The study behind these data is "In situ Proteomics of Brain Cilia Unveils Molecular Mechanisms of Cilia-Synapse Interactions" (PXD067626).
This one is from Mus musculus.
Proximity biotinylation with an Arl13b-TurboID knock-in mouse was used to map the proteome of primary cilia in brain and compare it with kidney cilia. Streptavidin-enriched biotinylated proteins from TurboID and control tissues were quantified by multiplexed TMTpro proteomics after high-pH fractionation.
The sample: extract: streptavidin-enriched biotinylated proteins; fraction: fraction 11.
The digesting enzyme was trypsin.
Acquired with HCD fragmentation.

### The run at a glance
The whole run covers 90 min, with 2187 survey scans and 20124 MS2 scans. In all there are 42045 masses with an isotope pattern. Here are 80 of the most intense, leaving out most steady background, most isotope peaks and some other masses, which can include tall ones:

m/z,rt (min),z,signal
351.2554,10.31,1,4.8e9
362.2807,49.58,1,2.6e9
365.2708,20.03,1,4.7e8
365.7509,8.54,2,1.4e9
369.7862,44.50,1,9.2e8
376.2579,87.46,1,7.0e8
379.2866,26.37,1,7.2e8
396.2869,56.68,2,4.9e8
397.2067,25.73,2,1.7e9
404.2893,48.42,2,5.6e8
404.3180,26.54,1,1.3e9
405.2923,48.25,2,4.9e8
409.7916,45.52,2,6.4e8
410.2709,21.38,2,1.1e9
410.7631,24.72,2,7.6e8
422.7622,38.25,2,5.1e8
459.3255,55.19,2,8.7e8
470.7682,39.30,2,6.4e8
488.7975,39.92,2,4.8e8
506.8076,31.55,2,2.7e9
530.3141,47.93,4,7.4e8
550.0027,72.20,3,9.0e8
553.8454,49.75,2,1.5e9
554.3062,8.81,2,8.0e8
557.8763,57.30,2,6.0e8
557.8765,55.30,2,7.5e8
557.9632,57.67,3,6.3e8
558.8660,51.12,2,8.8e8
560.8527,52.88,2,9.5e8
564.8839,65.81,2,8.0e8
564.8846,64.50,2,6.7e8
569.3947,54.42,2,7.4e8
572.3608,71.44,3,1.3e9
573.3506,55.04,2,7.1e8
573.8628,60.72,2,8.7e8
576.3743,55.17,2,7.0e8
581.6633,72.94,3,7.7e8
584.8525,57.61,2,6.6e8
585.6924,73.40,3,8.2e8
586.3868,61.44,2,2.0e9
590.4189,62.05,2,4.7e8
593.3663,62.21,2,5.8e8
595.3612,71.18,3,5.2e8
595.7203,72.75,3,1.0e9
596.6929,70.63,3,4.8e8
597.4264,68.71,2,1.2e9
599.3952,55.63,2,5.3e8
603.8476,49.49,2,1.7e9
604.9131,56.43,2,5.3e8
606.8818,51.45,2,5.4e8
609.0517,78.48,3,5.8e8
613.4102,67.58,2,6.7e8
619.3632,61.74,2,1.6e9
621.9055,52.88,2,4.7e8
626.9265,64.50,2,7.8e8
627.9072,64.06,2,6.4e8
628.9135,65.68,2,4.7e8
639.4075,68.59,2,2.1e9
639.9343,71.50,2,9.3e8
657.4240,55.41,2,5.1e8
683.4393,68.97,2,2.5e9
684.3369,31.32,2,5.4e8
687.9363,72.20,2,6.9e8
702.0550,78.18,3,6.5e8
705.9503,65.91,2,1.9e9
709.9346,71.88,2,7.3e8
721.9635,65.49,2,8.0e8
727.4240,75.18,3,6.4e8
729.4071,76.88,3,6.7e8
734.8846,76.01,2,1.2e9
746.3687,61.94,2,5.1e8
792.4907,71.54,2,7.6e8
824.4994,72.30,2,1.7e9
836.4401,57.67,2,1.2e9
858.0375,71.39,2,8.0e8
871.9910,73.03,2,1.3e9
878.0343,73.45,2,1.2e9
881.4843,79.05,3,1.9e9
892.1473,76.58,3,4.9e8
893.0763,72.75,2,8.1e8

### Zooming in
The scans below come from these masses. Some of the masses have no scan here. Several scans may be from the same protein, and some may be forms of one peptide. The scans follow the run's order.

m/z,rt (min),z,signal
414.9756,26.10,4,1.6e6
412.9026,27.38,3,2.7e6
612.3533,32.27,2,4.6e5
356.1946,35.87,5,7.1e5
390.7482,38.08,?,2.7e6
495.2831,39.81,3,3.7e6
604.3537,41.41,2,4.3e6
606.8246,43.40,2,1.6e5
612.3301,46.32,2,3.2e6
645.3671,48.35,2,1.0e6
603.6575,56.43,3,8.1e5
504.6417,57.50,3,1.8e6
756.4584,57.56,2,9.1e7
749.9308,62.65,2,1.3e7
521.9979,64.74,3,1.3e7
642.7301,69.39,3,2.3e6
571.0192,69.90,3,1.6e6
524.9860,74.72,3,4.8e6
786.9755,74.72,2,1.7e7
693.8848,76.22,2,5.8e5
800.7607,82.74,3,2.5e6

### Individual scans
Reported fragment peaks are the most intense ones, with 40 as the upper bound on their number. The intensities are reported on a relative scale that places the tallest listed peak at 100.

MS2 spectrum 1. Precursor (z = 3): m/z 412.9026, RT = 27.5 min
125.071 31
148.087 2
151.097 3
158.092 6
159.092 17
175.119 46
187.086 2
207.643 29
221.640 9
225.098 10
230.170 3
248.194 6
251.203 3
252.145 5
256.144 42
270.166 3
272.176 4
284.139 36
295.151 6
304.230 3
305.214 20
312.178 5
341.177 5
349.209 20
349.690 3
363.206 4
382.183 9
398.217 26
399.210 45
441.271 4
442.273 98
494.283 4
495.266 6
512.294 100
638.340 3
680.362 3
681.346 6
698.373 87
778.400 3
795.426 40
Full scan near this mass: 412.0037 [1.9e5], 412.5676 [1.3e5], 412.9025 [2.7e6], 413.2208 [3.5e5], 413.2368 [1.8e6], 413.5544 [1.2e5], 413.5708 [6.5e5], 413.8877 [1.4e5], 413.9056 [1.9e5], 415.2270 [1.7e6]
Sequence: [TMTpro]-HPWISHR (99%)
Peaks accounted for: {"y1": 175.12, "y2": 312.18, "y3": 399.21, "y4": 512.29, "y5": 698.37, "y5²⁺": 349.69, "y6": 795.43, "y6²⁺": 398.22, "b1": 442.27, "b1²⁺": 221.64, "b2²⁺": 270.17, "b3²⁺": 363.21, "y1-NH3": 158.09, "y2-NH3": 295.15, "y3-NH3": 382.18, "y4-H2O": 494.28, "y4-NH3": 495.27, "y5-H2O": 680.36, "y5-NH3": 681.35, "y5-NH3²⁺": 341.18, "y6-NH3": 778.40, "internal-SH": 225.10, "internal-PW-CO": 256.14, "internal-PW": 284.14, "W immonium": 159.09, "cleaved tag": 305.21}

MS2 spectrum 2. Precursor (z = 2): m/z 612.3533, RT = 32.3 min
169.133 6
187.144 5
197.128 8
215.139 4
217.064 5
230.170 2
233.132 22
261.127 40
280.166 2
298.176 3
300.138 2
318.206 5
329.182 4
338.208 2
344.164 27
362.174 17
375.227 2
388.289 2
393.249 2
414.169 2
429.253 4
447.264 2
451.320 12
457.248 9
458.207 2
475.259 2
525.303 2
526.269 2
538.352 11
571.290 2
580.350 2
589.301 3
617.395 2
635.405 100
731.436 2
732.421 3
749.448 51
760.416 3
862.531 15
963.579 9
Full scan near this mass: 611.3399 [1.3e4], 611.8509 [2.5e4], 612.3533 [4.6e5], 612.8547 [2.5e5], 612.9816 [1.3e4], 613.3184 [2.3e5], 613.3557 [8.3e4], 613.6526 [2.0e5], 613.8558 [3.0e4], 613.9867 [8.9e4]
Sequence: M[Oxidation]LTINPSK[TMTpro] (99%)
Peaks accounted for: {"y1": 451.32, "y2": 538.35, "y3": 635.41, "y4": 749.45, "y4²⁺": 375.23, "y5": 862.53, "y6": 963.58, "b2": 261.13, "b3": 362.17, "b4": 475.26, "b5": 589.30, "y3-H2O": 617.40, "y4-H2O": 731.44, "y4-NH3": 732.42, "b2-CH4SO": 197.13, "b3-CH4SO": 298.18, "b3-H2O": 344.16, "b4-H2O": 457.25, "b5-CH4SO": 525.30, "b5-H2O": 571.29, "a2": 233.13, "a4": 447.26, "precursor-CH4SO²⁺": 580.35, "internal-LT-CO": 187.14, "internal-LT": 215.14, "internal-TIN": 329.18}

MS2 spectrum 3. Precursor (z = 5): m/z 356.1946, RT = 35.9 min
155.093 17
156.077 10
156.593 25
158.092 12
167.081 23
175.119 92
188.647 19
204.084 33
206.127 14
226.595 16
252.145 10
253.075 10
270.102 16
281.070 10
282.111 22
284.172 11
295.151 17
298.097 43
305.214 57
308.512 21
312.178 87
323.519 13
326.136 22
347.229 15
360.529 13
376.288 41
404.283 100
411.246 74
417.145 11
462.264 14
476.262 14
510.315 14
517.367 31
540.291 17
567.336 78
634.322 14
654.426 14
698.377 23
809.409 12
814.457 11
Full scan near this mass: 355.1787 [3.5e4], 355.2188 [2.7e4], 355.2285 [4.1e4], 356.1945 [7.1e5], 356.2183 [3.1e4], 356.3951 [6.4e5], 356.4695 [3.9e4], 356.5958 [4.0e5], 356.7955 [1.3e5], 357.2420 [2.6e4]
Sequence: [TMTpro]-VLHC[Carbamidomethyl]HQMGVVHR (99%)
Peaks accounted for: {"y1": 175.12, "y2": 312.18, "y2²⁺": 156.59, "y3": 411.25, "y3²⁺": 206.13, "y4": 510.32, "y5": 567.34, "y5²⁺": 284.17, "y6": 698.38, "b1": 404.28, "b2": 517.37, "b3": 654.43, "b4": 814.46, "b5²⁺": 476.26, "b6²⁺": 540.29, "b6³⁺": 360.53, "b8²⁺": 634.32, "y1-NH3": 158.09, "y2-NH3": 295.15, "y7-NH3": 809.41, "a1": 376.29, "internal-HC[Carbamidomethyl]-CO": 270.10, "internal-HC[Carbamidomethyl]": 298.10, "cleaved tag": 305.21}

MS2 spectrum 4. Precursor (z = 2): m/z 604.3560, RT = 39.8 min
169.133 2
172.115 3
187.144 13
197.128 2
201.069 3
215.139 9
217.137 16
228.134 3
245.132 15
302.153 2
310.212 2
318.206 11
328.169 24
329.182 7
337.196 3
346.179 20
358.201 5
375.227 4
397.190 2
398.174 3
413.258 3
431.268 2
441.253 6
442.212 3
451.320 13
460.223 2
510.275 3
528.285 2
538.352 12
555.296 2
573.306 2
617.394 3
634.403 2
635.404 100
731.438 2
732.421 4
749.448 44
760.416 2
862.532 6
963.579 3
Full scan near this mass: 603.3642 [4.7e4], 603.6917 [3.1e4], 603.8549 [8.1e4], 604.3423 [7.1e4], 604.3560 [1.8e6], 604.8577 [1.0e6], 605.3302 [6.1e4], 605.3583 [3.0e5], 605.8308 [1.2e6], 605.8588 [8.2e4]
Relative to scan 2, the neutral mass is about 15.99 Da lighter. Shared peaks include that scan's y1, y2, y3, y4, y4²⁺, y5 and y6. Shifted by that mass: that scan's b2 to 245.13, b3 to 346.18, b5 to 573.31.
Sequence: MLTINPSK[TMTpro] (99%)
Peaks accounted for: {"y1": 451.32, "y2": 538.35, "y3": 635.40, "y4": 749.45, "y4²⁺": 375.23, "y5": 862.53, "y6": 963.58, "b2": 245.13, "b3": 346.18, "b5": 573.31, "y3-H2O": 617.39, "y4-H2O": 731.44, "y4-NH3": 732.42, "b3-H2O": 328.17, "b4-H2O": 441.25, "b5-H2O": 555.30, "a2": 217.14, "internal-LT-CO": 187.14, "internal-LT-H2O": 197.13, "internal-LT": 215.14, "internal-IN": 228.13, "internal-TIN": 329.18}

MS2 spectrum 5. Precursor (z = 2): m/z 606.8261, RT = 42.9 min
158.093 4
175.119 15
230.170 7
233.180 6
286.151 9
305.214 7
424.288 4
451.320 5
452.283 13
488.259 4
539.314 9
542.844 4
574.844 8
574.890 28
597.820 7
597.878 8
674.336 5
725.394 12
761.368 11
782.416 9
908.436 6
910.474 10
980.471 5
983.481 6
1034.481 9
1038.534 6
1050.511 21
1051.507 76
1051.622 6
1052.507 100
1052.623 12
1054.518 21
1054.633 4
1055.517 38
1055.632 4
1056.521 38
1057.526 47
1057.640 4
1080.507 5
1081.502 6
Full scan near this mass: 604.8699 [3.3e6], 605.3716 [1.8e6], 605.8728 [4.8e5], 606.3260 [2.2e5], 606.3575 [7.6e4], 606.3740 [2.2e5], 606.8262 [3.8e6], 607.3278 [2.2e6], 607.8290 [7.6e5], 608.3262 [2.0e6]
Sequence: [TMTpro]-FSWGQQR (99%)
Peaks accounted for: {"y1": 175.12, "y4": 488.26, "y5": 674.34, "y6": 761.37, "b1": 452.28, "b2": 539.31, "b3": 725.39, "b4": 782.42, "b5": 910.47, "b6": 1038.53, "y1-NH3": 158.09, "y2-NH3": 286.15, "a1": 424.29, "precursor-H2O²⁺": 597.82, "cleaved tag": 305.21}

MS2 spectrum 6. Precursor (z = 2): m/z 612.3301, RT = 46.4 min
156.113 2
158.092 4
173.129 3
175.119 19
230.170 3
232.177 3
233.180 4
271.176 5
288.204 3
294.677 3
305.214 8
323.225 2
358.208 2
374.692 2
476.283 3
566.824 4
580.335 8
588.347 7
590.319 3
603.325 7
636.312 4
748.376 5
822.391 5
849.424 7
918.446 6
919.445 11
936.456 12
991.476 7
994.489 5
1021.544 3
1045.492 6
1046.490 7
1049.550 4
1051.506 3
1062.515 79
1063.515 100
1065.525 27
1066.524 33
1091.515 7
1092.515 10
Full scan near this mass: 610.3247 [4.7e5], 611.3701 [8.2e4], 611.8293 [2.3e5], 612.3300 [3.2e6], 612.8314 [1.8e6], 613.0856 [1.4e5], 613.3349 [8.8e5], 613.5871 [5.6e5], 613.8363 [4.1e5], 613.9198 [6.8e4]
Sequence: [TMTpro]-PWC[Carbamidomethyl]TSLR (99%)
Peaks accounted for: {"y1": 175.12, "y2": 288.20, "y4": 476.28, "y5": 636.31, "y6": 822.39, "b2": 588.35, "b3": 748.38, "b4": 849.42, "b5": 936.46, "y1-NH3": 158.09, "y2-NH3": 271.18, "y3-NH3": 358.21, "b5-H2O": 918.45, "precursor-H2O²⁺": 603.33, "cleaved tag": 305.21}

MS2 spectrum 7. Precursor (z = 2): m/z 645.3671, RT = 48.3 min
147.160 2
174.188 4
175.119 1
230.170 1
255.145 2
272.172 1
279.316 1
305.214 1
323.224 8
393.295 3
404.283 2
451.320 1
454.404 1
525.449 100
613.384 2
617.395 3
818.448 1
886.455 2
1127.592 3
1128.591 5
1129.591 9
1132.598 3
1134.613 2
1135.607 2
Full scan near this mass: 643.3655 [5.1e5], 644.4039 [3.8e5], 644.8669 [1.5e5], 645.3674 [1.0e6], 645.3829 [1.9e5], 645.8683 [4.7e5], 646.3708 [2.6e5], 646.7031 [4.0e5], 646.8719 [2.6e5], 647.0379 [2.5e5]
Sequence: [TMTpro]-VWNNLSPR (90%)
Peaks accounted for: {"y1": 175.12, "y2": 272.17, "y7": 886.46, "b1": 404.28, "b4": 818.45, "y2-NH3": 255.15, "cleaved tag": 305.21}

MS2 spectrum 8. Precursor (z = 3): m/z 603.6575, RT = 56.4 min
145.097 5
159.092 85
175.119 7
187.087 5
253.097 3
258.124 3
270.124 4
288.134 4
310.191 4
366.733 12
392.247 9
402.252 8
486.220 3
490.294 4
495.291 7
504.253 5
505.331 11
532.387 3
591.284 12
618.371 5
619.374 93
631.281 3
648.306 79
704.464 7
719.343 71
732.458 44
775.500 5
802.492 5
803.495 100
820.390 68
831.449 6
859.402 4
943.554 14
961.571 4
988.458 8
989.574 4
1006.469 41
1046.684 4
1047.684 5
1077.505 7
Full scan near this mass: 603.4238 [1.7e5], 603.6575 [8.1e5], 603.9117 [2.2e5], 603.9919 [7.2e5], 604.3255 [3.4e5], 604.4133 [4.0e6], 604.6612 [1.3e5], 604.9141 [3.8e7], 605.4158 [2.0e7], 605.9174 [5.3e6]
Sequence: [TMTpro]-SINLAWTAGSNNTR (99%)
Peaks accounted for: {"y1": 175.12, "y4": 504.25, "y5": 591.28, "y6": 648.31, "y7": 719.34, "y8": 820.39, "y9": 1006.47, "y10": 1077.51, "b1": 392.25, "b2": 505.33, "b3": 619.37, "b4": 732.46, "b5": 803.50, "b6": 989.57, "y6-NH3": 631.28, "y9-H2O": 988.46, "a4": 704.46, "a5": 775.50, "internal-AW": 258.12, "internal-WT-H2O": 270.12, "internal-WT": 288.13, "W immonium": 159.09}

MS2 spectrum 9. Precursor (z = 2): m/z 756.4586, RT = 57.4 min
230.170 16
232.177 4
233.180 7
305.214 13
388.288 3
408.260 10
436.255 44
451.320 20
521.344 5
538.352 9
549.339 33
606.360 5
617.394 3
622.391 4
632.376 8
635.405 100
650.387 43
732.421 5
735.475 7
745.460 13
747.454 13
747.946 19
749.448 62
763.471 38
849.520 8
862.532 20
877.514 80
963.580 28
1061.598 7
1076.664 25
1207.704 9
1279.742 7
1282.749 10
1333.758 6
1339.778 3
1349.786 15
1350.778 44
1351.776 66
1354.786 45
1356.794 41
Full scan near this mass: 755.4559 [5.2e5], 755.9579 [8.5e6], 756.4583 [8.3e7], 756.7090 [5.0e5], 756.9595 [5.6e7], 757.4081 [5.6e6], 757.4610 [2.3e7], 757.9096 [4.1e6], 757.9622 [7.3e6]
Compared with scan 4, the neutral mass is about 304.21 Da heavier. Recurring here: scan 4's y1, y2, y3, y4, y5 and y6. Moved by the same mass: scan 4's b2 to 549.34, b3 to 650.39, b5 to 877.51.
Sequence: [TMTpro]-MLTINPSK[TMTpro] (99%)
Peaks accounted for: {"y1": 451.32, "y2": 538.35, "y3": 635.41, "y4": 749.45, "y5": 862.53, "y6": 963.58, "y7": 1076.66, "b1": 436.26, "b2": 549.34, "b3": 650.39, "b4": 763.47, "b5": 877.51, "b7": 1061.60, "y3-H2O": 617.39, "y4-NH3": 732.42, "b3-H2O": 632.38, "b4-H2O": 745.46, "a1": 408.26, "a2": 521.34, "a3": 622.39, "a4": 735.48, "a5": 849.52, "precursor-H2O²⁺": 747.45, "precursor-NH3²⁺": 747.95, "cleaved tag": 305.21}

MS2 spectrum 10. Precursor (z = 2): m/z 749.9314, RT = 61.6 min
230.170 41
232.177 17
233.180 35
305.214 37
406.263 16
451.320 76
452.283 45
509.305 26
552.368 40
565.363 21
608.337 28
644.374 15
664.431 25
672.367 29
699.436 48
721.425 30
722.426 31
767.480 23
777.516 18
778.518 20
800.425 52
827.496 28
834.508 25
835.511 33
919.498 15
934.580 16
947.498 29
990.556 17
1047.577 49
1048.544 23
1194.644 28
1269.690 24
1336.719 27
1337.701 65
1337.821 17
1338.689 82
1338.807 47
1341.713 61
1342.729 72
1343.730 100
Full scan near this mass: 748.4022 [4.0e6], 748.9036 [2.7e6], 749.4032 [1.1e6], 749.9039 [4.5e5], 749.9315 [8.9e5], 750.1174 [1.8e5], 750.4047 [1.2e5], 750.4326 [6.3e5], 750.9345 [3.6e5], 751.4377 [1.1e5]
Sequence: [TMTpro]-FGYQFTK[TMTpro] (99%)
Peaks accounted for: {"y1": 451.32, "y2": 552.37, "y3": 699.44, "y4": 827.50, "y5": 990.56, "y6": 1047.58, "b1": 452.28, "b2": 509.31, "b3": 672.37, "b4": 800.43, "b5": 947.50, "b6": 1048.54, "a3": 644.37, "a5": 919.50, "cleaved tag": 305.21}

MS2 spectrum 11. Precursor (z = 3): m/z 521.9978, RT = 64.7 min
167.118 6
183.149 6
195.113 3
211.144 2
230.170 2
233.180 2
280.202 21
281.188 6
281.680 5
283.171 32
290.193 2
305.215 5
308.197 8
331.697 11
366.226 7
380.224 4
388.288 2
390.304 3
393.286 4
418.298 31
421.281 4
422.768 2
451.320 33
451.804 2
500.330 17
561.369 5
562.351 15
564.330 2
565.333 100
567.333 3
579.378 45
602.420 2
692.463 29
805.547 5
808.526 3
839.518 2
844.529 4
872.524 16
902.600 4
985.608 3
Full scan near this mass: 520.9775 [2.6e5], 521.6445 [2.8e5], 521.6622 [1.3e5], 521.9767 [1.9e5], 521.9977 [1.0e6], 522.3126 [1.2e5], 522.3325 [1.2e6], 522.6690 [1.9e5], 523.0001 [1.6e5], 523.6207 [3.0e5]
Sequence: [TMTpro]-LM[Oxidation]PPLIQK[TMTpro] (99%)
Peaks accounted for: {"y1": 451.32, "y2": 579.38, "y2²⁺": 290.19, "y3": 692.46, "y4": 805.55, "y5": 902.60, "y5²⁺": 451.80, "y6²⁺": 500.33, "b1": 418.30, "b2": 565.33, "b5": 872.52, "b6": 985.61, "y2-H2O": 561.37, "y2-NH3": 562.35, "y2-NH3²⁺": 281.68, "b5-CH4SO": 808.53, "a1": 390.30, "a5": 844.53, "internal-PP-CO": 167.12, "internal-PL-CO": 183.15, "internal-PP": 195.11, "internal-PL": 211.14, "internal-PPL": 308.20, "internal-PPLI": 421.28, "cleaved tag": 305.22}

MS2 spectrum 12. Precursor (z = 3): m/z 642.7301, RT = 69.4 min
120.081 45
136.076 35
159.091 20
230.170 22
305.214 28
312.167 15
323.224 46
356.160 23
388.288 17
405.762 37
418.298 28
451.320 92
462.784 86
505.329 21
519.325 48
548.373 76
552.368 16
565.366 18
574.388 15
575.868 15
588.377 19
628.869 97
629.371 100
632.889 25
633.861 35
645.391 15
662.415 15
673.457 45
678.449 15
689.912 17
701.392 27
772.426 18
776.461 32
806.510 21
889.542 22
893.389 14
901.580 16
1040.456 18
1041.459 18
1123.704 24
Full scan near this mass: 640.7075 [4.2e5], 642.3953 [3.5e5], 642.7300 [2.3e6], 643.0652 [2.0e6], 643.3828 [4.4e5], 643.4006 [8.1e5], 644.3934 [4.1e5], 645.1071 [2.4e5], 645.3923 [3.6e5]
Sequence: [TMTpro]-VLGVHNLLNNPK[TMTpro] (98%)
Peaks accounted for: {"y1": 451.32, "y2": 548.37, "y3": 662.42, "y4": 776.46, "y5": 889.54, "b3": 574.39, "b4": 673.46, "b5²⁺": 405.76, "b6²⁺": 462.78, "b7²⁺": 519.33, "b8²⁺": 575.87, "b9²⁺": 632.89, "b10²⁺": 689.91, "y3-NH3": 645.39, "cleaved tag": 305.21}

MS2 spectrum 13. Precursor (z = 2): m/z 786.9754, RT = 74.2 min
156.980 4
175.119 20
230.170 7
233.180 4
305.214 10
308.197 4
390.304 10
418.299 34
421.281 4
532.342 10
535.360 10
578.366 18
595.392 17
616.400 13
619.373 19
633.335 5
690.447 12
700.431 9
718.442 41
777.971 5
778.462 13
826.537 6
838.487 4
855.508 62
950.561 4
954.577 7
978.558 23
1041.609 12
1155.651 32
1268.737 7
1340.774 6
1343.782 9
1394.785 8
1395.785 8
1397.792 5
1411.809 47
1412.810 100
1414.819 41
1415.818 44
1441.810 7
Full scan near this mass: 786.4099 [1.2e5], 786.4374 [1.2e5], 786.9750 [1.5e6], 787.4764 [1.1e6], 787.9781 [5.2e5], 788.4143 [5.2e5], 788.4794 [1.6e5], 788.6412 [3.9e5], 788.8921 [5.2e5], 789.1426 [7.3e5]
Sequence: [TMTpro]-LNSVPYPPLLR (99%)
Peaks accounted for: {"y1": 175.12, "y5": 595.39, "y7": 855.51, "y8": 954.58, "y9": 1041.61, "y10": 1155.65, "b1": 418.30, "b2": 532.34, "b3": 619.37, "b4": 718.44, "b6": 978.56, "y5-NH3": 578.37, "y7-NH3": 838.49, "b4-H2O": 700.43, "a1": 390.30, "a4": 690.45, "a6": 950.56, "precursor-H2O²⁺": 777.97, "precursor-NH3²⁺": 778.46, "internal-PPL": 308.20, "internal-PPLL": 421.28, "cleaved tag": 305.21}

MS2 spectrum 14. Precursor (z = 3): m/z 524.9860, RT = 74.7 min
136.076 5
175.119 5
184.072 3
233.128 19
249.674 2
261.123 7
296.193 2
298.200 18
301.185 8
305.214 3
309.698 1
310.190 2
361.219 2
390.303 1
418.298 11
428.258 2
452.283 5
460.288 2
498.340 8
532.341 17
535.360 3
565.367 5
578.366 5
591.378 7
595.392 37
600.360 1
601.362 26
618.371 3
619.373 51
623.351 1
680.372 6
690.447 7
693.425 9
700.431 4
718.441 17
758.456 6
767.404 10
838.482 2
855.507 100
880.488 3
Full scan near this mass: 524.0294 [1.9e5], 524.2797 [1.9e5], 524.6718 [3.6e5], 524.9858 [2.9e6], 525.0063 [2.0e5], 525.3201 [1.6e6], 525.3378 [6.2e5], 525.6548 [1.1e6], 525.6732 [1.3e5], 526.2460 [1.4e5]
Same neutral mass as scan 13, at another charge and at about the same time. Shared peaks include that scan's b1, b2, b3, b4, y1, y5 and y7.
Sequence: [TMTpro]-LNSVPYPPLLR (99%)
Peaks accounted for: {"y1": 175.12, "y4": 498.34, "y4²⁺": 249.67, "y5": 595.39, "y5²⁺": 298.20, "y6": 758.46, "y7": 855.51, "y7²⁺": 428.26, "b1": 418.30, "b2": 532.34, "b3": 619.37, "b4": 718.44, "y5-NH3": 578.37, "y7-NH3": 838.48, "b3-H2O": 601.36, "b4-H2O": 700.43, "a1": 390.30, "a3": 591.38, "a4": 690.45, "internal-PY-CO": 233.13, "internal-PY": 261.12, "Y immonium": 136.08, "cleaved tag": 305.21}

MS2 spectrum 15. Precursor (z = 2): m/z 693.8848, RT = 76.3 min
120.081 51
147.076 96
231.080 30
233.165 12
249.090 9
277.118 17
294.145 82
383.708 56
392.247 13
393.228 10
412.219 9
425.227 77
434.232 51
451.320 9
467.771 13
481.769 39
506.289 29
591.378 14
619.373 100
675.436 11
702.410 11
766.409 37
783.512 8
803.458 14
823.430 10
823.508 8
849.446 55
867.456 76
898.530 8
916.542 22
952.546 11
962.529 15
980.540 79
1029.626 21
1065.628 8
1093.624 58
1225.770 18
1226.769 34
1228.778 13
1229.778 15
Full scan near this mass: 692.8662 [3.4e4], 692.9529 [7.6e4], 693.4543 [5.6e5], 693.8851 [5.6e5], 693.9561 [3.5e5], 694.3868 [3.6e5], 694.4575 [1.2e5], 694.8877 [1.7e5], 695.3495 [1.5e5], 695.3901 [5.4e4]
Sequence: [TMTpro]-SNIM[Oxidation]TLLFQ (99%)
Peaks accounted for: {"y1": 147.08, "y2": 294.15, "b1": 392.25, "b2": 506.29, "b3": 619.37, "b4": 766.41, "b5": 867.46, "b6": 980.54, "b7": 1093.62, "y2-NH3": 277.12, "b4-CH4SO": 702.41, "b5-CH4SO": 803.46, "b5-H2O": 849.45, "b6-CH4SO": 916.54, "b6-H2O": 962.53, "b7-CH4SO": 1029.63, "a3": 591.38, "a6": 952.55, "a7": 1065.63, "internal-M[Oxidation]T-H2O": 231.08, "internal-M[Oxidation]T": 249.09, "F immonium": 120.08}

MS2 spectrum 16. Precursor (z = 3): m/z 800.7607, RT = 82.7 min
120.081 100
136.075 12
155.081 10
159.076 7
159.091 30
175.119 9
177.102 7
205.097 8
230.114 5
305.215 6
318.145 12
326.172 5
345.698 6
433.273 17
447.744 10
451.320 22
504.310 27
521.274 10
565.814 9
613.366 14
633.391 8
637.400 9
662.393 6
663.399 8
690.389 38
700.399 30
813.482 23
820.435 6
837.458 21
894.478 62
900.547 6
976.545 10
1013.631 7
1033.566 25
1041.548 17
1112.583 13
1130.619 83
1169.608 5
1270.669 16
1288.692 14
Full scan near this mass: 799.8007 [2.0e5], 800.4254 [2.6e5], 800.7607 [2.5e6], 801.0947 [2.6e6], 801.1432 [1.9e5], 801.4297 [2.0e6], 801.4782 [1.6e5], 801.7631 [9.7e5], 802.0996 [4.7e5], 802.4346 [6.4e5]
Sequence: [TMTpro]-QAWFGFAGTPGYLSPEVLR (99%)
Peaks accounted for: {"y1": 175.12, "y5": 613.37, "y6": 700.40, "y7": 813.48, "y8": 976.55, "y9": 1033.57, "y10": 1130.62, "y10²⁺": 565.81, "y12": 1288.69, "b1": 433.27, "b2": 504.31, "b3": 690.39, "b4": 837.46, "b5": 894.48, "b6": 1041.55, "b7": 1112.58, "b8": 1169.61, "b4-NH3": 820.44, "a3": 662.39, "internal-PG": 155.08, "internal-GT": 159.08, "internal-FG-CO": 177.10, "internal-FG": 205.10, "internal-AGT": 230.11, "internal-PGY": 318.15, "internal-PEV": 326.17, "F immonium": 120.08, "Y immonium": 136.08, "W immonium": 159.09, "cleaved tag": 305.22}

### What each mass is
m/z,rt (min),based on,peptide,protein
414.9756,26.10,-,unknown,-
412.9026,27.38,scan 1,[TMTpro]-HPWISHR,Camk2a
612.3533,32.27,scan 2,M[Oxidation]LTINPSK[TMTpro],Camk2a
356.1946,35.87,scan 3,[TMTpro]-VLHC[Carbamidomethyl]HQMGVVHR,Camk2a (or a close relative)
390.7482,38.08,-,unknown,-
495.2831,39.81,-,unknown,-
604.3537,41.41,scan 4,MLTINPSK[TMTpro],Camk2a
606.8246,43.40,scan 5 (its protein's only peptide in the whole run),[TMTpro]-FSWGQQR,Usp20 (rests on one peptide)
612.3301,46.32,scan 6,[TMTpro]-PWC[Carbamidomethyl]TSLR,Tnpo2 (or a close relative)
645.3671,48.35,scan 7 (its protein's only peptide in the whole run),[TMTpro]-VWNNLSPR,Las1l (rests on one peptide)
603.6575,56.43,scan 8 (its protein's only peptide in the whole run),[TMTpro]-SINLAWTAGSNNTR,Vdac3 (rests on one peptide)
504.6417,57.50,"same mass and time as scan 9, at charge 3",[TMTpro]-MLTINPSK[TMTpro],Camk2a
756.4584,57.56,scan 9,[TMTpro]-MLTINPSK[TMTpro],Camk2a
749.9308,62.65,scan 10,[TMTpro]-FGYQFTK[TMTpro],Tmod2
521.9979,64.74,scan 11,[TMTpro]-LM[Oxidation]PPLIQK[TMTpro],Tnpo2 (or a close relative)
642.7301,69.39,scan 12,[TMTpro]-VLGVHNLLNNPK[TMTpro],Tmod2
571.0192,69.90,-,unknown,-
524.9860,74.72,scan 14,[TMTpro]-LNSVPYPPLLR,Mrps34
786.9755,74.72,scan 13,[TMTpro]-LNSVPYPPLLR,Mrps34
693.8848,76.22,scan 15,[TMTpro]-SNIM[Oxidation]TLLFQ,Tnpo2
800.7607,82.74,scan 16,[TMTpro]-QAWFGFAGTPGYLSPEVLR,Camk2a (or a close relative)

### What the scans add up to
- Scans 1, 2, 3, 4, 9 and 16: 4 peptides of Calcium/calmodulin-dependent protein kinase type II subunit alpha (Camk2a, P11798). These scans cover residues 123-134, 168-186, 251-258 and 268-274 of its 478 residues. 2 of the peptides could also come from a close relative.
- Scans 6, 11 and 15: 3 peptides of Transportin-2 (Tnpo2, Q99LG2). These scans cover residues 562-569, 663-671 and 793-799 of its 887 residues. 2 of the peptides could also come from a close relative.
- Scans 10 and 12: 2 peptides of Tropomodulin-2 (Tmod2, Q9JKK7). These scans cover residues 137-148 and 317-323 of its 351 residues.